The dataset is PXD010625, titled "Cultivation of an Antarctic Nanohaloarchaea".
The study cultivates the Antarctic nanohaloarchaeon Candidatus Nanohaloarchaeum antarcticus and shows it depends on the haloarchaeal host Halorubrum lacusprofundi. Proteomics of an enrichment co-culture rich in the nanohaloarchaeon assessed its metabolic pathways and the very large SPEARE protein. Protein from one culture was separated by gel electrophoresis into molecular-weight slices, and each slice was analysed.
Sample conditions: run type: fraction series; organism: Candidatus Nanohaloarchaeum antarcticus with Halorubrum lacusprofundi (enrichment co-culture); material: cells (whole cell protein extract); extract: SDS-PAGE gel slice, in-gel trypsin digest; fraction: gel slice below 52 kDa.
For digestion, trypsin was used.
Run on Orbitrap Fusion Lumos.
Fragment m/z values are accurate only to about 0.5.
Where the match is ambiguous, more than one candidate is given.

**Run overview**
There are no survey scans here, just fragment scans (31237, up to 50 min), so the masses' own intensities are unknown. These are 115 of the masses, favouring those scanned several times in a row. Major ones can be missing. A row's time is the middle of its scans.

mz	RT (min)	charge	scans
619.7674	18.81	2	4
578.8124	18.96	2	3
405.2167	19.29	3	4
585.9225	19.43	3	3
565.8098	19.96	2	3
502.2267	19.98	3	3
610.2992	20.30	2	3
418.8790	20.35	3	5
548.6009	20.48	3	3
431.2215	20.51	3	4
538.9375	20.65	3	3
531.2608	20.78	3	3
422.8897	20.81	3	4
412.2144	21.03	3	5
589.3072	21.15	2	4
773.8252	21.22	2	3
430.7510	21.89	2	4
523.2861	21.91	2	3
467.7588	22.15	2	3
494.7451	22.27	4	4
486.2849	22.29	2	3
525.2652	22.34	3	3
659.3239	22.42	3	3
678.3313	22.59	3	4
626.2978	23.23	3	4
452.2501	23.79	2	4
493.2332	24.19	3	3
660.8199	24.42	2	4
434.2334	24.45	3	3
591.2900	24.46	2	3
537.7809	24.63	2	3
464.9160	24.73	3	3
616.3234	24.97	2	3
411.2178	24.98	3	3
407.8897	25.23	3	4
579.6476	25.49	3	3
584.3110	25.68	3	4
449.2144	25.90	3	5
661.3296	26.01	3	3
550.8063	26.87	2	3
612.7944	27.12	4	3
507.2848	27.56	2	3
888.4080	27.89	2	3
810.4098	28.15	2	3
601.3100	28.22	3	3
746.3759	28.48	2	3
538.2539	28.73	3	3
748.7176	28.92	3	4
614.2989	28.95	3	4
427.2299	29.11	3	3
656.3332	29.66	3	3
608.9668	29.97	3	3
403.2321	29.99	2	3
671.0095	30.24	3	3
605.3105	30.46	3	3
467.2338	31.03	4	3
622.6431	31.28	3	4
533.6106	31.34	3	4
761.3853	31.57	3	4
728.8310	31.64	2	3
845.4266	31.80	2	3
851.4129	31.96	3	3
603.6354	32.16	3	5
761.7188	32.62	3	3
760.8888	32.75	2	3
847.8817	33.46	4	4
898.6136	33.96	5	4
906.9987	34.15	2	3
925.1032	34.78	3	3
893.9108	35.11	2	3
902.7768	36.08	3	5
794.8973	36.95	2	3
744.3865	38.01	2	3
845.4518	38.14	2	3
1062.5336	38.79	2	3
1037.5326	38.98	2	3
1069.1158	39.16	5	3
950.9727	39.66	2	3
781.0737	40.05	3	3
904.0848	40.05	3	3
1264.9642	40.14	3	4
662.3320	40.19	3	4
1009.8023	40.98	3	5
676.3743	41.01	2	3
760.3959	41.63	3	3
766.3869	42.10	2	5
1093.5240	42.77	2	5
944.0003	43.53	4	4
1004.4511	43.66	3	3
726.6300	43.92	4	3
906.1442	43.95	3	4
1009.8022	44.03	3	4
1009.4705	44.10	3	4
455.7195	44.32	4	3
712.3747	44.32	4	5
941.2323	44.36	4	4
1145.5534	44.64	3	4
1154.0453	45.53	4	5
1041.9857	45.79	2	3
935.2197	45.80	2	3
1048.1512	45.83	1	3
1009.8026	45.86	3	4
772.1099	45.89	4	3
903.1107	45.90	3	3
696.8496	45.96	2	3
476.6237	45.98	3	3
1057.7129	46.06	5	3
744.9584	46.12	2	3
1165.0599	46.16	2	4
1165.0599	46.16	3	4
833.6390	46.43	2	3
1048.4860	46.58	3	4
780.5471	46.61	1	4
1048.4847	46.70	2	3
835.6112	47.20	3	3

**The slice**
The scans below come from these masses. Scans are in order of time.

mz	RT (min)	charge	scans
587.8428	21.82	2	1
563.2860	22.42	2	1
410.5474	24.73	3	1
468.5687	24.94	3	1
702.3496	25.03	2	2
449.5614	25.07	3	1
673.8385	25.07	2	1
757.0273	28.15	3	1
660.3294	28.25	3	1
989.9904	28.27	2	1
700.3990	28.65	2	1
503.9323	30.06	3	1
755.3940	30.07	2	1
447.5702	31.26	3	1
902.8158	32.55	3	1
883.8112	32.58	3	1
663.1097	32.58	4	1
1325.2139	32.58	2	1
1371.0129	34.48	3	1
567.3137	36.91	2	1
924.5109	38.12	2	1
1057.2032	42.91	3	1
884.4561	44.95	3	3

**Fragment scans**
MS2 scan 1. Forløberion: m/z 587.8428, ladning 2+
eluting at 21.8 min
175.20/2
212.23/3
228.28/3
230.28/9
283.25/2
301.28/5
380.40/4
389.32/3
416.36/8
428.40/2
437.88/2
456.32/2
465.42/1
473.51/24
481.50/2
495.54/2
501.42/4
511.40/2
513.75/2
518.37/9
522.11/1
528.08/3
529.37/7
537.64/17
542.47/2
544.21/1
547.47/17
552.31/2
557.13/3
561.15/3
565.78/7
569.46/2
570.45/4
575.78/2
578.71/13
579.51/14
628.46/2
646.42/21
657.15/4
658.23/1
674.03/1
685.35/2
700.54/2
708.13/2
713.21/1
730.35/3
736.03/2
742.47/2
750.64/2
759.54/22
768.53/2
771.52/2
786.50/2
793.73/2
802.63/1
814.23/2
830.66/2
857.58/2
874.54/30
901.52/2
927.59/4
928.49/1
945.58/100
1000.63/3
Suggested sequence: TKADIKETLR
Confidence in the match: very strong
Annotated peaks: y1 (175.20), b2-H2O (212.23), b2 (230.28), b3 (301.28), y6^2 (380.40), y3 (389.32), b4 (416.36), y7^2 (437.88), y8^2 (473.51), y4 (518.37), b5 (529.37), y9^2 (537.64), p-H2O^2 (578.71), y5 (646.42), y6 (759.54), b7 (786.50), y7-NH3 (857.58), y7 (874.54), y8-H2O (927.59), y8-H2O iso1 (928.49), y8 (945.58), b9 (1000.63)

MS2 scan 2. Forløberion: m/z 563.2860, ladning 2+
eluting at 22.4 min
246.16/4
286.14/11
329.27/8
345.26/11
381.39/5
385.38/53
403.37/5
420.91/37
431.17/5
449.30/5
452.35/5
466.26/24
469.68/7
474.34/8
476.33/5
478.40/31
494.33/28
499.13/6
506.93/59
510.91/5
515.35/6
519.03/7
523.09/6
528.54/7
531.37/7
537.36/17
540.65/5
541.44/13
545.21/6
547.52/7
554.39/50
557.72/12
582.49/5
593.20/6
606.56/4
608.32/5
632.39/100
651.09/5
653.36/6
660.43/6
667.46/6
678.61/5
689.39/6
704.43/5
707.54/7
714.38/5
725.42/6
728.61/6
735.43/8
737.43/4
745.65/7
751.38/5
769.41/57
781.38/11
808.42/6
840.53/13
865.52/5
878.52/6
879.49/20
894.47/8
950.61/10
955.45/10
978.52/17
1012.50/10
Suggested sequence: LGDAHASELGR
Confidence in the match: very strong
Annotated peaks: b3 (286.14), a4 (329.27), y3 (345.26), y7^2 (385.38), y8^2 (420.91), a5 (466.26), y4 (474.34), y9^2 (478.40), b5 (494.33), y10^2 (506.93), a6 (537.36), p-H2O^2 (554.39), y6 (632.39), y7-H2O (751.38), y7 (769.41), b8 (781.38), y8 (840.53), b9 (894.47), y9 (955.45), y10 (1012.50)

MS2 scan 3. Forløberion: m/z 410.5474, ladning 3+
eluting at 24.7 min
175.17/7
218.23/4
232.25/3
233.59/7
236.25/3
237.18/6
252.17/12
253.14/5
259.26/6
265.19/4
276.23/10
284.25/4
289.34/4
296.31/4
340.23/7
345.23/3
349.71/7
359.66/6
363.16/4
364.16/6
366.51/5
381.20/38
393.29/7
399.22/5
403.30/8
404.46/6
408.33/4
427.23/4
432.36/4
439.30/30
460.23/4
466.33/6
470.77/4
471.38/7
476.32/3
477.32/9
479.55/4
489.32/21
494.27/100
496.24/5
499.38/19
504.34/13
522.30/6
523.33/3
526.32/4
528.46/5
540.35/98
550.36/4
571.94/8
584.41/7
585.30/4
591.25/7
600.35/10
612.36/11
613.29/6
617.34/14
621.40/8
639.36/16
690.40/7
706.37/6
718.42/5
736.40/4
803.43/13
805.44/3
Suggested sequence: NHEIPVTYTR
Confidence in the match: very strong
Annotated peaks: y1 (175.17), b2 (252.17), y2 (276.23), b3-H2O (363.16), b3-NH3 (364.16), b3 (381.20), y3 (439.30), b4-H2O (476.32), b4 (494.27), y4-H2O (522.30), y4 (540.35), b5 (591.25), y5-H2O (621.40), y5 (639.36), b6 (690.40), y6 (736.40)

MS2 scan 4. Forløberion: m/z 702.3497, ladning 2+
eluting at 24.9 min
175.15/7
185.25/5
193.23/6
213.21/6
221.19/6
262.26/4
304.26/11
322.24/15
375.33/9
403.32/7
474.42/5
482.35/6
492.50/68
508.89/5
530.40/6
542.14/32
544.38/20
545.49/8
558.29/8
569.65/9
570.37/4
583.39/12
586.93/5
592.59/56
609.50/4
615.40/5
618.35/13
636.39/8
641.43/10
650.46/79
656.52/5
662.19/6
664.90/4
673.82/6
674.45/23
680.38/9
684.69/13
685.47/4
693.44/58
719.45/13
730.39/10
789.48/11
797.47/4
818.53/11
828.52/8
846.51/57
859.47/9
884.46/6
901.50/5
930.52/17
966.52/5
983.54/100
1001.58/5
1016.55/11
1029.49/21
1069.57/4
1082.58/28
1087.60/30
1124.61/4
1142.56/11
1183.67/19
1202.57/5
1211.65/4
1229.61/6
Suggested sequence: GYTVHD[+57.0215]EAVISR
Confidence in the match: strong
Annotated peaks: y1 (175.15), a2 (193.23), b2 (221.19), y2 (262.26), b3-H2O (304.26), b3 (322.24), y3 (375.33), b4-H2O (403.32), y4 (474.42), y8^2 (492.50), a5 (530.40), y9^2 (542.14), b5 (558.29), y10-H2O^2 (583.39), y10^2 (592.59), b11^2 (615.40), y6-H2O (656.52), y11-H2O^2 (664.90), y11^2 (673.82), y6 (674.45), p-H2O^2 (693.44), b6 (730.39), y7-H2O (828.52), y7 (846.51), b7 (859.47), b8 (930.52), y8-NH3 (966.52), y8 (983.54), a9 (1001.58), b9 (1029.49), y9 (1082.58), b10-H2O (1124.61), b10 (1142.56), y10 (1183.67), b11-H2O (1211.65), b11 (1229.61)

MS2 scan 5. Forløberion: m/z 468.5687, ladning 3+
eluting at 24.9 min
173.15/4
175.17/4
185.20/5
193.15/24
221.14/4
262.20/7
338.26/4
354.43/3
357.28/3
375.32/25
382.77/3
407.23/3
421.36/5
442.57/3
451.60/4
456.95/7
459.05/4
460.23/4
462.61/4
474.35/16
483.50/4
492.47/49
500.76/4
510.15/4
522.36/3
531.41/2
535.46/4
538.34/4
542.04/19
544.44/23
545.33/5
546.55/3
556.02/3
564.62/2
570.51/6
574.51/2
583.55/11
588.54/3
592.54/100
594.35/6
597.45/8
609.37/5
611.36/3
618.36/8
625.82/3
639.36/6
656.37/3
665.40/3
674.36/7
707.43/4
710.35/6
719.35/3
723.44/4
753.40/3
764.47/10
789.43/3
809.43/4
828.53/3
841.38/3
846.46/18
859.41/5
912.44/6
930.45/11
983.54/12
Suggested sequence: GYTVH[+57.0215]DEAVISR
Confidence in the match: very weak
Alternative assignments: GYTVHD[+57.0215]EAVISR, very weak
Annotated peaks (best match): y1 (175.17), a2 (193.15), b2 (221.14), y2 (262.20), y3 (375.32), y4 (474.35), y8^2 (492.47), y9^2 (542.04), y10-H2O^2 (583.55), y10^2 (592.54), b5-H2O (597.45), y7 (789.43), b7-H2O (841.38), b7 (859.41), b8-H2O (912.44), b8 (930.45), y8 (983.54)

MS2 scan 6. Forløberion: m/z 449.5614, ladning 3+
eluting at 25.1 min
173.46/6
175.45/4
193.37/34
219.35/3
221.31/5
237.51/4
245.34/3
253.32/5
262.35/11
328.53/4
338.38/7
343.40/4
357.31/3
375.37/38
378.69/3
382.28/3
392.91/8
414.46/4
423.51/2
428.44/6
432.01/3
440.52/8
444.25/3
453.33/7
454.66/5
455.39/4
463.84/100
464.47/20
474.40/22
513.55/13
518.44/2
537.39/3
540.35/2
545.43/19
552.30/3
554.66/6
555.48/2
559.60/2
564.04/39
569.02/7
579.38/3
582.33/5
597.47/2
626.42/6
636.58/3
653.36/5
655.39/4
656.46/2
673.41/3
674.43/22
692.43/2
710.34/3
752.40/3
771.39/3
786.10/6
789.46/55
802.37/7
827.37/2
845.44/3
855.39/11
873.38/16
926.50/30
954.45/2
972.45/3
Relative to scan 4, the neutral mass is about 57.02 Da lighter. The peaks in common include scan 4's y2, y3, y4 and y6. Shifted by that mass: that scan's b6 to 673.41, b7 to 802.37, b8 to 873.38, b9 to 972.45, y7 to 789.46.
Suggested sequence: GYTVHDEAVISR
Confidence in the match: very strong
Annotated peaks: y2 (262.35), y3-H2O (357.31), y3 (375.37), y8^2 (463.84), y4 (474.40), y9^2 (513.55), y5 (545.43), y10^2 (564.04), b6 (673.41), y6 (674.43), y7 (789.46), b7 (802.37), b8-H2O (855.39), b8 (873.38), y8 (926.50), b9-H2O (954.45), b9 (972.45)

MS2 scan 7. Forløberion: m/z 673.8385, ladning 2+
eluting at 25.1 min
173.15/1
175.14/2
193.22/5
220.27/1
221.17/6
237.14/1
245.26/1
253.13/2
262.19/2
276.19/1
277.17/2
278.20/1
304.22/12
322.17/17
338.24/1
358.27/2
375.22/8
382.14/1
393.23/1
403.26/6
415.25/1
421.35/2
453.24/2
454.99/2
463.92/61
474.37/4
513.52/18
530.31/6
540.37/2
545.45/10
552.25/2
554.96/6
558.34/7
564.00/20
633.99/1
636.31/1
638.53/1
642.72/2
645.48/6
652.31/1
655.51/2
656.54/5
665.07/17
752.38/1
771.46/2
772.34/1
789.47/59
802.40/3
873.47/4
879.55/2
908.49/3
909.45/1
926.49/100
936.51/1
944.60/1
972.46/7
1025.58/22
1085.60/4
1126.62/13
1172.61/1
The same neutral mass as scan 6, at another charge and at about the same time. The peaks in common include that scan's y3, y4, y5, y7, y8, y8^2, y9^2 and y10^2.
Suggested sequence: GYTVHDEAVISR
Confidence in the match: very strong
Annotated peaks: y1 (175.14), a2 (193.22), b2 (221.17), y2 (262.19), b3-H2O (304.22), b3 (322.17), y3-NH3 (358.27), y3 (375.22), b4-H2O (403.26), y8^2 (463.92), y4 (474.37), y9^2 (513.52), a5 (530.31), y5 (545.45), y10-H2O^2 (554.96), b5 (558.34), y10^2 (564.00), y6-H2O (656.54), p-H2O^2 (665.07), y7-H2O (771.46), y7 (789.47), b7 (802.40), b8 (873.47), y8-H2O (908.49), y8 (926.49), b9 (972.46), y9 (1025.58), b10 (1085.60), y10 (1126.62), b11 (1172.61)

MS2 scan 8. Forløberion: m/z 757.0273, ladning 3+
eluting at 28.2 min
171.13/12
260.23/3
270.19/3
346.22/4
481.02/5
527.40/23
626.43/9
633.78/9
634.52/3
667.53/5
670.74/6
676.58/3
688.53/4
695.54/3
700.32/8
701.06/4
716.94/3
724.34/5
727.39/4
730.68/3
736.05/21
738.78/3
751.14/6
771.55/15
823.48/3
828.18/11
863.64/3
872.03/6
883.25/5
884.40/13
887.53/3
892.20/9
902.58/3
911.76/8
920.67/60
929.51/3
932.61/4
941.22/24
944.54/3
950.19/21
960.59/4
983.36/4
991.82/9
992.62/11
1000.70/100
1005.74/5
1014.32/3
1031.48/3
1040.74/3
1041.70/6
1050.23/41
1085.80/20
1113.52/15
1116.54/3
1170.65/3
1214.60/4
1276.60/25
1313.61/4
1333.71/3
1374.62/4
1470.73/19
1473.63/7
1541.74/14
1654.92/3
Suggested sequence: no peptide assigned

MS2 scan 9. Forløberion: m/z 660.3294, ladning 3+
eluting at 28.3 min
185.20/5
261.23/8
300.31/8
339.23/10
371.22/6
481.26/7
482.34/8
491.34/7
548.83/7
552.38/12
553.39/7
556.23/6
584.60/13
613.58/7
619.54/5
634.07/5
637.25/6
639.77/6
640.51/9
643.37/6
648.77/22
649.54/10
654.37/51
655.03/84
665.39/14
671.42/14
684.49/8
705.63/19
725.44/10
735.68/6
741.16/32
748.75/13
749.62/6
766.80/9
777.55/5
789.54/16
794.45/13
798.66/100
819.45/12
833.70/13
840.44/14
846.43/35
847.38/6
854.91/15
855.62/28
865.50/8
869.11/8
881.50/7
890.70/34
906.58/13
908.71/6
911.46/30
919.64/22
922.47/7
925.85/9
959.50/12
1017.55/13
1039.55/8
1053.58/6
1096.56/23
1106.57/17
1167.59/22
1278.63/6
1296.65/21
Suggested sequence: QAAIDAIEAGKADAYTENK
Confidence in the match: very strong
Annotated peaks: y2 (261.23), b5-H2O (481.26), b5-NH3 (482.34), y4 (491.34), y10^2 (548.83), b6-H2O (552.38), y11^2 (584.60), y5-NH3 (637.25), y12-H2O^2 (639.77), y12^2 (648.77), y5 (654.37), b7-H2O (665.39), y13^2 (705.63), y6 (725.44), y14^2 (741.16), y15-H2O^2 (789.54), b8-H2O (794.45), y15^2 (798.66), y7 (840.44), y16^2 (854.91), b9-H2O (865.50), y17-H2O^2 (881.50), y17^2 (890.70), y8 (911.46), b10-H2O (922.47), y18^2 (925.85), y9 (1039.55), y10 (1096.56), y11 (1167.59), y12-H2O (1278.63), y12 (1296.65)

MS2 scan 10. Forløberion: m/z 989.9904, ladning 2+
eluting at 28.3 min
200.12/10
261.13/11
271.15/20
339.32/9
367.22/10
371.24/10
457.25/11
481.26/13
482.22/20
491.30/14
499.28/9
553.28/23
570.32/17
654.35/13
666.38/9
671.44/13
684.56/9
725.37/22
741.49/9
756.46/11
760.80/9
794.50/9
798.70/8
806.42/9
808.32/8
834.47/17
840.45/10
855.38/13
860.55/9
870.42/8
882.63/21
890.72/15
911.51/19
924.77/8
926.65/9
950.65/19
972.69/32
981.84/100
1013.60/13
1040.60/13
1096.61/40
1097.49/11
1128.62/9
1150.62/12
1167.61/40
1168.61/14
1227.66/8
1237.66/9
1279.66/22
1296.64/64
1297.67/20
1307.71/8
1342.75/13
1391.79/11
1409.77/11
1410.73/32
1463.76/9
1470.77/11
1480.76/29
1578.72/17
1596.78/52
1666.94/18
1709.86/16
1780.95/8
The same neutral mass as scan 9, in a different charge state and at about the same time. Shared peaks include scan 9's y6, y7, y8, y10, y11, y12, y15^2 and y17^2.
Suggested sequence: QAAIDAIEAGKADAYTENK
Confidence in the match: very strong
Annotated peaks: b2 (200.12), y2 (261.13), b3 (271.15), b4-NH3 (367.22), b5-H2O (481.26), b5-NH3 (482.22), y4 (491.30), b5 (499.28), b6-NH3 (553.28), b6 (570.32), y5 (654.35), b7-NH3 (666.38), y6 (725.37), b8-H2O (794.50), y15^2 (798.70), y7 (840.45), y17^2 (890.72), y8 (911.51), p-NH3^2 (981.84), a11 (1040.60), y10 (1096.61), y10 iso1 (1097.49), y11-NH3 (1150.62), y11 (1167.61), y11 iso1 (1168.61), b13-NH3 (1237.66), y12-NH3 (1279.66), y12 (1296.64), y12 iso1 (1297.67), b14-H2O (1307.71), y13-H2O (1391.79), y13 (1409.77), y14-NH3 (1463.76), b15-H2O (1470.77), y14 (1480.76), y15-NH3 (1578.72)

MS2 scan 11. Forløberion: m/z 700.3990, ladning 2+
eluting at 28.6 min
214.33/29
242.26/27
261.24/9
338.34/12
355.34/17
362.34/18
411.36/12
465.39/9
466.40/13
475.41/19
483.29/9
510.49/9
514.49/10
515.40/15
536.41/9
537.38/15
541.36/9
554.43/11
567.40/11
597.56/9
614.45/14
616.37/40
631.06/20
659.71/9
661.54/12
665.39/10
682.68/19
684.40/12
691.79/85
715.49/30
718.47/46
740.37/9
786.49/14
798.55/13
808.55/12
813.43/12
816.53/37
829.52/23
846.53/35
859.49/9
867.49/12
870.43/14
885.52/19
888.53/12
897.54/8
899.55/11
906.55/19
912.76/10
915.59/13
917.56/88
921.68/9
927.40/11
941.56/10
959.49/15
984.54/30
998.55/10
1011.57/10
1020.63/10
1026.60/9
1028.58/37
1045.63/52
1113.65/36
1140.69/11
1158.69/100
Suggested sequence: QILQAQGSVLTNK
Confidence in the match: very strong
Annotated peaks: a2 (214.33), b2 (242.26), y2 (261.24), b3-NH3 (338.34), b3 (355.34), y3 (362.34), b4-H2O (465.39), b4-NH3 (466.40), y4 (475.41), b4 (483.29), b5-H2O (536.41), b5-NH3 (537.38), b5 (554.43), y6 (661.54), b6-NH3 (665.39), p-H2O^2 (691.79), y7 (718.47), a8 (798.55), b8-H2O (808.55), y8-NH3 (829.52), y8 (846.53), a9 (897.54), y9-H2O (899.55), y9 (917.56), b10-H2O (1020.63), y10-NH3 (1028.58), y10 (1045.63), y11-H2O (1140.69), y11 (1158.69)

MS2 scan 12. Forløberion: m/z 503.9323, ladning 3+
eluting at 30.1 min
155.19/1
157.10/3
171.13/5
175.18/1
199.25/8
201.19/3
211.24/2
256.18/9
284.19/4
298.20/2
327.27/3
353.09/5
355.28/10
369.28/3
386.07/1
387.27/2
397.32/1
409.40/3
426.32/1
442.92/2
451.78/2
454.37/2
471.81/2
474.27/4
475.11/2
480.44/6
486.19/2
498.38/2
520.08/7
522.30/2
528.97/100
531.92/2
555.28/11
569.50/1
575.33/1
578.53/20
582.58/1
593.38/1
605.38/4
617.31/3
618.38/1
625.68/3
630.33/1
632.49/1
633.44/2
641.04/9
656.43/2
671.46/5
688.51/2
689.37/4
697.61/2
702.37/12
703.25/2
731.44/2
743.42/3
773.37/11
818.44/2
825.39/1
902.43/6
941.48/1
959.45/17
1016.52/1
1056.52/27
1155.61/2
Suggested sequence: GVVVVPGEAFGEHGR
Confidence in the match: very strong
Annotated peaks: b3 (256.18), a4 (327.27), b4 (355.28), y8^2 (451.78), b5 (454.37), y9^2 (480.44), y10^2 (528.97), y5 (555.28), y11^2 (578.53), y6 (702.37), y6 iso1 (703.25), y7 (773.37), y8 (902.43), y9 (959.45), y10 (1056.52), y11 (1155.61)

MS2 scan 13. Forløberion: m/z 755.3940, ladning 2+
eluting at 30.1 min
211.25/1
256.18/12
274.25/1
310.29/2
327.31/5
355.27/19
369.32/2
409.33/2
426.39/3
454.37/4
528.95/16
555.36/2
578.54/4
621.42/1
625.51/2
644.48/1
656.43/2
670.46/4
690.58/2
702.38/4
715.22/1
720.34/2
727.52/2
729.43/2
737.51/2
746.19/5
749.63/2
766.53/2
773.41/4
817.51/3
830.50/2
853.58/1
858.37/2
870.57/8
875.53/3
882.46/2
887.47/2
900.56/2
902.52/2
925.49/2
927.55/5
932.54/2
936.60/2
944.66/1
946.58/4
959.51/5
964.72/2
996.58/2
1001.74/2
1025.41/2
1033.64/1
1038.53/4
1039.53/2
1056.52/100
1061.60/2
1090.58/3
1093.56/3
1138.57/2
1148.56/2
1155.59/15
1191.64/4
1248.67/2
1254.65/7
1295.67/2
Same neutral mass as scan 12, at another charge and at about the same time. The peaks in common include scan 12's b5, y6, y7, y9, y10, y10^2, y11 and y11^2.
Suggested sequence: GVVVVPGEAFGEHGR
Confidence in the match: very strong
Annotated peaks: b3 (256.18), a4 (327.31), b4 (355.27), a5 (426.39), b5 (454.37), y10^2 (528.95), y11^2 (578.54), y6 (702.38), b8 (737.51), y7 (773.41), a10 (927.55), y9 (959.51), y10-H2O (1038.53), y10 (1056.52), y11-NH3 (1138.57), y11 (1155.59), y12 (1254.65)

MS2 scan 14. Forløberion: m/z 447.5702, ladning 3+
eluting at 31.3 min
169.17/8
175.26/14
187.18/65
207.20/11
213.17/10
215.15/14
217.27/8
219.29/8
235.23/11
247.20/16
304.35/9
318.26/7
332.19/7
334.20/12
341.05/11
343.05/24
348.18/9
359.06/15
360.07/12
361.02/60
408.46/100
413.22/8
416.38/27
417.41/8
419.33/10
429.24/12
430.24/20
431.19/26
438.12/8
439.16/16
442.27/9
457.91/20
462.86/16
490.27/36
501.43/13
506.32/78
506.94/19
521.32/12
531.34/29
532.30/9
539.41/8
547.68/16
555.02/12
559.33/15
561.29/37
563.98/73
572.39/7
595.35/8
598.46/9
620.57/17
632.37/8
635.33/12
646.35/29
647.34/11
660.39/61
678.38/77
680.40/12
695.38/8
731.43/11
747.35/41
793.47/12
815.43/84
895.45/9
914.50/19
Suggested sequence: TLDPVHFDGIAR
Confidence in the match: very strong
Annotated peaks: y1 (175.26), a2 (187.18), b2 (215.15), b6^2 (332.19), y7^2 (408.46), y4 (416.38), y4 iso1 (417.41), y8^2 (457.91), y9^2 (506.32), y5 (531.34), y5 iso1 (532.30), b10-H2O^2 (539.41), y10^2 (563.98), y11^2 (620.57), y6 (678.38), y7 (815.43), y8 (914.50)

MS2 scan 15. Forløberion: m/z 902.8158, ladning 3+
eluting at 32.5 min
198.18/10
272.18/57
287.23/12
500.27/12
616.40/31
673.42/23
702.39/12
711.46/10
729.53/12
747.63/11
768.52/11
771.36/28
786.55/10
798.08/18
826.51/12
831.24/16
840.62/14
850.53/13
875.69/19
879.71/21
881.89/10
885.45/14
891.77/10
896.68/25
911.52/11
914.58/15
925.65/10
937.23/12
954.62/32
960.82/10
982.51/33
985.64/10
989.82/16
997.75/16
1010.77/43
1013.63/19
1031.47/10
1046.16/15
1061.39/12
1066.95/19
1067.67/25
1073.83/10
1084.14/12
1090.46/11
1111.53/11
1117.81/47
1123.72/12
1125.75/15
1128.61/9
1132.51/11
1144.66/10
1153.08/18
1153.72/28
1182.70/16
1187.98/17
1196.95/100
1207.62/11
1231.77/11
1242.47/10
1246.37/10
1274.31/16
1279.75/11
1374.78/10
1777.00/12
Suggested sequence: ASGVSATLLTH[+57.0215]DRDVAVVQLPSGEVK
Confidence in the match: very weak
Alternative assignments: ASGVSATLLTHDRD[+57.0215]VAVVQLPSGEVK, very weak; ASGVSATLLTHD[+57.0215]RDVAVVQLPSGEVK, very weak; ASGVSATLLTHDRDVAVVQLPSGE[+57.0215]VK, very weak
Annotated peaks (best match): b3-H2O (198.18), y6 (616.40), y7-H2O (711.46), y7 (729.53), b16^2 (826.51), y23^3 (831.24), y24^3 (850.53), b18^2 (925.65), b19^2 (989.82), y18^2 (1010.77), b20^2 (1046.16), y19^2 (1066.95), y20^2 (1117.81), y21^2 (1153.08), a12 (1182.70), y22^2 (1196.95), y12-H2O (1207.62), y23^2 (1246.37)

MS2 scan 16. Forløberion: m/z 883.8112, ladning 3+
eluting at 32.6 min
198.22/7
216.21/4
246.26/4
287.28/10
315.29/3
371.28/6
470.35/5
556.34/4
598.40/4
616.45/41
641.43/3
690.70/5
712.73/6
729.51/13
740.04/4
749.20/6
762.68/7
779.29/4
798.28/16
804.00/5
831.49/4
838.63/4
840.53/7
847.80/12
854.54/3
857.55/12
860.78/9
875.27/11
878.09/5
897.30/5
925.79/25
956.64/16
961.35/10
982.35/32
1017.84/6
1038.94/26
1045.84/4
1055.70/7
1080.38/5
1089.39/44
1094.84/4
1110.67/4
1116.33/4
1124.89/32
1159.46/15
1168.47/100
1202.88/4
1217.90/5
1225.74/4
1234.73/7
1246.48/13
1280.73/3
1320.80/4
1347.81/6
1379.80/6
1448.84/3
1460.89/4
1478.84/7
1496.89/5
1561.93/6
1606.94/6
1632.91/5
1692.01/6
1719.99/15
Suggested sequence: ASGVSATLLTHDRDVAVVQLPSGEVK
Confidence in the match: very strong
Annotated peaks: b3-H2O (198.22), b3 (216.21), y2 (246.26), a4 (287.28), b4 (315.29), b7-H2O (556.34), y6-H2O (598.40), y6 (616.45), y7 (729.51), y14^2 (749.20), b15^2 (762.68), b16^2 (798.28), b17-H2O^2 (838.63), y8-NH3 (840.53), b17^2 (847.80), y8 (857.55), y16^2 (875.27), b18^2 (897.30), y17^2 (925.79), y9 (956.64), b19^2 (961.35), y18^2 (982.35), b20^2 (1017.84), y19^2 (1038.94), y10 (1055.70), y20^2 (1089.39), y21^2 (1124.89), y22-H2O^2 (1159.46), y22^2 (1168.47), b24^2 (1202.88), y23^2 (1217.90), y12 (1225.74), y24^2 (1246.48), y25-H2O^2 (1280.73), y14 (1496.89)

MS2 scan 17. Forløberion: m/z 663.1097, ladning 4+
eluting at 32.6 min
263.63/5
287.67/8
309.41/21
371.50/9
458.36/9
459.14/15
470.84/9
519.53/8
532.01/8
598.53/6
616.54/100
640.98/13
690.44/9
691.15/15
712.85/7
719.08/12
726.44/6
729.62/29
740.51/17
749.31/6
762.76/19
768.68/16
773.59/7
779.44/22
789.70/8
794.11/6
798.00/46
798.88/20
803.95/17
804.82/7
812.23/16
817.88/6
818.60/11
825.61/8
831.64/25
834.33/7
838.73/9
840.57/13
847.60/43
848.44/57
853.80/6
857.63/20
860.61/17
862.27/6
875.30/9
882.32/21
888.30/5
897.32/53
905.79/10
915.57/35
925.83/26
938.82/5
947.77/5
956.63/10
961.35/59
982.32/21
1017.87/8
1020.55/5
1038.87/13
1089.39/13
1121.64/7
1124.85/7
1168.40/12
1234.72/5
Same neutral mass as scan 16, in a different charge state and at about the same time. Shared peaks include scan 16's y9, y14^2, y16^2, y17^2, y18^2, y20^2, y21^2 and y22^2.
Suggested sequence: ASGVSATLLTHDRDVAVVQLPSGEVK
Confidence in the match: very strong
Annotated peaks: y5 (519.53), y6 (616.54), y7 (729.62), y14^2 (749.31), b15^2 (762.76), y22^3 (779.44), b16^2 (798.00), b17-H2O^2 (838.73), y8-NH3 (840.57), b17^2 (847.60), y8 (857.63), y25^3 (860.61), y16^2 (875.30), b18-H2O^2 (888.30), b18^2 (897.32), y17^2 (925.83), y9-H2O (938.82), y9 (956.63), b19^2 (961.35), y18^2 (982.32), b20^2 (1017.87), y19^2 or b11 (1038.87), y20^2 (1089.39), y21^2 (1124.85), y22^2 (1168.40)

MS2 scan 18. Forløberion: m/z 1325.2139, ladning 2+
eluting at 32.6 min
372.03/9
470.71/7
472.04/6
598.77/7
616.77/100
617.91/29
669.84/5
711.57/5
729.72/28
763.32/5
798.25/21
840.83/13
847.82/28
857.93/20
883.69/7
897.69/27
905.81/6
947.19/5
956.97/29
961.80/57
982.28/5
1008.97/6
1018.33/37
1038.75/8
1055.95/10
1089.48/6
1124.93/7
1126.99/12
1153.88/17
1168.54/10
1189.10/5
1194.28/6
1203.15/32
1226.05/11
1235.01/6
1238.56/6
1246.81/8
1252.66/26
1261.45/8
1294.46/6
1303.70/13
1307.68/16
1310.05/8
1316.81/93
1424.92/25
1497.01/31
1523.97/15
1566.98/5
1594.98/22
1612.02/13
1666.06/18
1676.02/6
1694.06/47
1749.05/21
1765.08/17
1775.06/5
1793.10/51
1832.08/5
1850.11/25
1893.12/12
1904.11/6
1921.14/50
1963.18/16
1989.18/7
The same neutral mass as scan 16, at another charge and at about the same time. The peaks in common include that scan's y7, y10, y12, y14, y18^2, y20^2, y21^2 and y22^2.
Suggested sequence: ASGVSATLLTHDRDVAVVQLPSGEVK
Confidence in the match: very strong
Annotated peaks: y7-H2O (711.57), y7 (729.72), b17^2 (847.82), b10-H2O (883.69), y18^2 (982.28), b11 (1038.75), y10 (1055.95), y20^2 (1089.48), y21^2 (1124.93), y11 (1126.99), b12 (1153.88), y22^2 (1168.54), y12 (1226.05), b14 (1424.92), y14 (1497.01), b15 (1523.97), a16 (1566.98), b16 (1594.98), y15 (1612.02), a17 (1666.06), b17-H2O (1676.02), b17 (1694.06), y16 (1749.05), a18 (1765.08), b18-H2O (1775.06), b18 (1793.10), y17-H2O (1832.08), y17 (1850.11), b19-NH3 (1904.11), b19 (1921.14), y18 (1963.18)

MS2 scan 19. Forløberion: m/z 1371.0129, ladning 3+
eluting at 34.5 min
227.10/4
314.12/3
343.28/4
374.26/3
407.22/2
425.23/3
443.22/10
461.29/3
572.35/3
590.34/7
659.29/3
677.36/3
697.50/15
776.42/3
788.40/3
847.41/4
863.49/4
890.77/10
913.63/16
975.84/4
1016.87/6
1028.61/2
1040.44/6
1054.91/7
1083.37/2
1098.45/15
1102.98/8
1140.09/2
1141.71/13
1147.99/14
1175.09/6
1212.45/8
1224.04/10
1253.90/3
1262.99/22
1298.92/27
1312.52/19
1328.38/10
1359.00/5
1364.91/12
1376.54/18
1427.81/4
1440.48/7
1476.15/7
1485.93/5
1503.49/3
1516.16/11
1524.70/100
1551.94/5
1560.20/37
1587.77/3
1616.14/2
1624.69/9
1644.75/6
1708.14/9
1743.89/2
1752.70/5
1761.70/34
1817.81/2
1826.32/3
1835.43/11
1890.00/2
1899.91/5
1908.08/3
Suggested sequence: [+42.0106]-SSPEFSEGEAPAEKVTEVSGTGIPVRGNDIDTDQIIPAR
Confidence in the match: very strong
Annotated peaks: b3 (314.12), y3 (343.28), b4-H2O (425.23), b4 (443.22), b5-H2O (572.35), b5 (590.34), b6-H2O (659.29), b6 (677.36), y6 (697.50), b7-H2O (788.40), b8 (863.49), y16^2 (890.77), y8 (913.63), y18^2 (975.84), y9 (1028.61), y20^2 (1054.91), y21^2 (1098.45), y32^3 (1102.98), y10 (1141.71), y22^2 (1147.99), y23^2 (1212.45), y35^3 (1224.04), y24-H2O^2 (1253.90), y24^2 (1262.99), y25^2 (1312.52), y38^3 (1328.38), y26^2 (1376.54), y13 (1427.81), b29^2 (1485.93), y29-H2O^2 (1516.16), y29^2 (1524.70), y30^2 (1560.20), b15 (1587.77), y31^2 (1624.69), b33^2 (1708.14), y34^2 (1761.70), b17 (1817.81)

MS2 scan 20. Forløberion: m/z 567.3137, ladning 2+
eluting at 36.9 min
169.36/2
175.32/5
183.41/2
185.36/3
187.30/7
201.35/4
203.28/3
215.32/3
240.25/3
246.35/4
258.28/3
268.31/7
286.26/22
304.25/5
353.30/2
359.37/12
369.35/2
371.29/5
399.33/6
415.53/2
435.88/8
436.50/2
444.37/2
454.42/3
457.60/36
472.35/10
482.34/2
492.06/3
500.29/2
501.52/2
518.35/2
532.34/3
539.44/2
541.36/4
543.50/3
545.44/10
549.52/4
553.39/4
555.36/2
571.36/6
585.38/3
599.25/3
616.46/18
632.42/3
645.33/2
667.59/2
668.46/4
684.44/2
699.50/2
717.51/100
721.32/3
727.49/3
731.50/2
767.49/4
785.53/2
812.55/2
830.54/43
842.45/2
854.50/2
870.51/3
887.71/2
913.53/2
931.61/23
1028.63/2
Suggested sequence: DSTLTAWLVK
Confidence in the match: very strong
Annotated peaks: b2 (203.28), y2 (246.35), b3-H2O (286.26), b3 (304.25), y3 (359.37), b4-H2O (399.33), y8-H2O^2 (457.60), b5-H2O (500.29), b5 (518.35), y4 (545.44), b6-H2O (571.36), y5 (616.46), y6-H2O (699.50), y6 (717.51), y7-H2O (812.55), y7 (830.54), b8-H2O (870.51), y8-H2O (913.53), y8 (931.61)

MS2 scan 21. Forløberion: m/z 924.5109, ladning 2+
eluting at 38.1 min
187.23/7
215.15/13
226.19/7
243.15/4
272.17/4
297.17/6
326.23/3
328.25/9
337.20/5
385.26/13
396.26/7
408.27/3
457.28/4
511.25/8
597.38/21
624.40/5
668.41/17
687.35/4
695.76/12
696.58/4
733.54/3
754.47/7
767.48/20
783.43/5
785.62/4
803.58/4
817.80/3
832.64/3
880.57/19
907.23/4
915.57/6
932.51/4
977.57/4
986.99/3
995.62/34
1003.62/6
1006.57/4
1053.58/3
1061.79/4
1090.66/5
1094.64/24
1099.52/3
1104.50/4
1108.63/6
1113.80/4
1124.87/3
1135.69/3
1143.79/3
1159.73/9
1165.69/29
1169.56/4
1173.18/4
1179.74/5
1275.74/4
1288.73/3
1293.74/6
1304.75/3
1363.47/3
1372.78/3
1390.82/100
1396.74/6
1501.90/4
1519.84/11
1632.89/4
Suggested sequence: TLLEPQAVDIVAPDLPR as its M+1 isotope
Confidence in the match: strong
Annotated peaks: a2 (187.23), b2 (215.15), y2 (272.17), b3 (328.25), y3 (385.26), b4 (457.28), y5 (597.38), y6 (668.41), y13^2 (695.76), y7 (767.48), y8 (880.57), y9-H2O (977.57), y9 (995.62), y10 (1094.64), y11 (1165.69), b11 (1179.74), y12-H2O (1275.74), y12 (1293.74), y13-H2O (1372.78), y13 (1390.82), y14-H2O (1501.90), y14 (1519.84), y15 (1632.89)

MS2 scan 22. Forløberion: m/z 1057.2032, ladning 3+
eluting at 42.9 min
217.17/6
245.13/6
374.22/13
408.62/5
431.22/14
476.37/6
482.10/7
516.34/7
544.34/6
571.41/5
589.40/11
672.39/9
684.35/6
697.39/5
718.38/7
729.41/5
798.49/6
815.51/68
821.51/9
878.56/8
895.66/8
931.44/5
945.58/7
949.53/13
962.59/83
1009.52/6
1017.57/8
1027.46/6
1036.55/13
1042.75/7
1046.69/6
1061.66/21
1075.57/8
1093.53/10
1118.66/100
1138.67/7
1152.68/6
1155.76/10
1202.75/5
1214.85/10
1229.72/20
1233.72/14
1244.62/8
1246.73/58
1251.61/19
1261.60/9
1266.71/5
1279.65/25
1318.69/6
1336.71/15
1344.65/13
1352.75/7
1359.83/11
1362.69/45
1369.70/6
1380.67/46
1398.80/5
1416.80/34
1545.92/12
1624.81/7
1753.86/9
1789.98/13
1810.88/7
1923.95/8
Suggested sequence: EIEAGALHGASGWTPFEGLQGVFPELTTVR
Confidence in the match: very strong
Annotated peaks: y4 (476.37), y5 (589.40), b7 (684.35), y6 (718.38), y7-NH3 (798.49), y7 (815.51), b8 (821.51), b9 (878.56), y16^2 (895.66), b10-H2O (931.44), y8-NH3 (945.58), b10 (949.53), y8 (962.59), b20-H2O^2 (1017.57), b11 (1036.55), y9 (1061.66), b12-H2O (1075.57), b12 (1093.53), y10 (1118.66), y11-NH3 (1229.72), y11 (1246.73), a13 (1251.61), b13-H2O (1261.60), b13 (1279.65), a14 (1352.75), y12 (1359.83), b14-H2O (1362.69), b14 (1380.67), y13-H2O (1398.80), y13 (1416.80), y14 (1545.92), b16 (1624.81), b17 (1753.86), y16 (1789.98), b18 (1810.88), b19 (1923.95)

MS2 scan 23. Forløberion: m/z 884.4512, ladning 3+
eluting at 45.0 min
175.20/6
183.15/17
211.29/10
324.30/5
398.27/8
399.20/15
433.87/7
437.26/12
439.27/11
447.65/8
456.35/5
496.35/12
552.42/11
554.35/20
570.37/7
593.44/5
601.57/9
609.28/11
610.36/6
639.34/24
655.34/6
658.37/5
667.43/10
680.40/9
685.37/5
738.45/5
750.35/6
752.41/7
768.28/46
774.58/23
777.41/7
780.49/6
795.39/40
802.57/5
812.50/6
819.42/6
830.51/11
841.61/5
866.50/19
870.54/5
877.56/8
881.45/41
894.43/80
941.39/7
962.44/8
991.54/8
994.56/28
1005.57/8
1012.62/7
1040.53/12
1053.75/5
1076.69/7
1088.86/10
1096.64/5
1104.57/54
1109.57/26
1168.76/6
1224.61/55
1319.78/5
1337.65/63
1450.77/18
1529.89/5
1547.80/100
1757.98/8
Suggested sequence: M[+15.9949]HNPLADVPIPILDDLIESDYVR
Confidence in the match: very strong
Annotated peaks: y1 (175.20), b7^2 (398.27), b3 (399.20), y3 (437.26), b8^2 (447.65), b9^2 or b4 (496.35), y4 (552.42), b11^2 (601.57), b5 (609.28), b5 iso1 (610.36), y5 (639.34), b6 (680.40), y6-H2O (750.35), y6 (768.28), y13^2 (774.58), b7-H2O (777.41), b7 (795.39), a8 (866.50), y15-H2O^2 (870.54), y7 (881.45), b8 (894.43), b9 (991.54), y8 (994.56), b10 (1104.57), y9 (1109.57), y10 (1224.61), y11 (1337.65), y12 (1450.77), y13-H2O (1529.89), y13 (1547.80), y15 (1757.98)

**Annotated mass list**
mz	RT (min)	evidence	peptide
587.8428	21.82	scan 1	TKADIKETLR
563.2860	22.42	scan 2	LGDAHASELGR
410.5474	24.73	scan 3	NHEIPVTYTR
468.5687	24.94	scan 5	GYTVH[+57.0215]DEAVISR (only a guess)
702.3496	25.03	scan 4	GYTVHD[+57.0215]EAVISR
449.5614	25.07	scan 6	GYTVHDEAVISR
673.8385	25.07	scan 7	GYTVHDEAVISR
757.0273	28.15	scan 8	unlabelled
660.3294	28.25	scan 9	QAAIDAIEAGKADAYTENK
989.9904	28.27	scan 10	QAAIDAIEAGKADAYTENK
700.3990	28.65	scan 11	QILQAQGSVLTNK
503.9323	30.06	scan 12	GVVVVPGEAFGEHGR
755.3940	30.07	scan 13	GVVVVPGEAFGEHGR
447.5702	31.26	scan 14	TLDPVHFDGIAR
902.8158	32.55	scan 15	ASGVSATLLTH[+57.0215]DRDVAVVQLPSGEVK (only a guess)
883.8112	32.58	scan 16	ASGVSATLLTHDRDVAVVQLPSGEVK
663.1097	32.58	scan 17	ASGVSATLLTHDRDVAVVQLPSGEVK
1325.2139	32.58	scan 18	ASGVSATLLTHDRDVAVVQLPSGEVK
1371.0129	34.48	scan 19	[+42.0106]-SSPEFSEGEAPAEKVTEVSGTGIPVRGNDIDTDQIIPAR
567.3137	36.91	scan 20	DSTLTAWLVK
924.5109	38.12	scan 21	TLLEPQAVDIVAPDLPR as its M+1 isotope
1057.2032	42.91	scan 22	EIEAGALHGASGWTPFEGLQGVFPELTTVR
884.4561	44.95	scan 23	M[+15.9949]HNPLADVPIPILDDLIESDYVR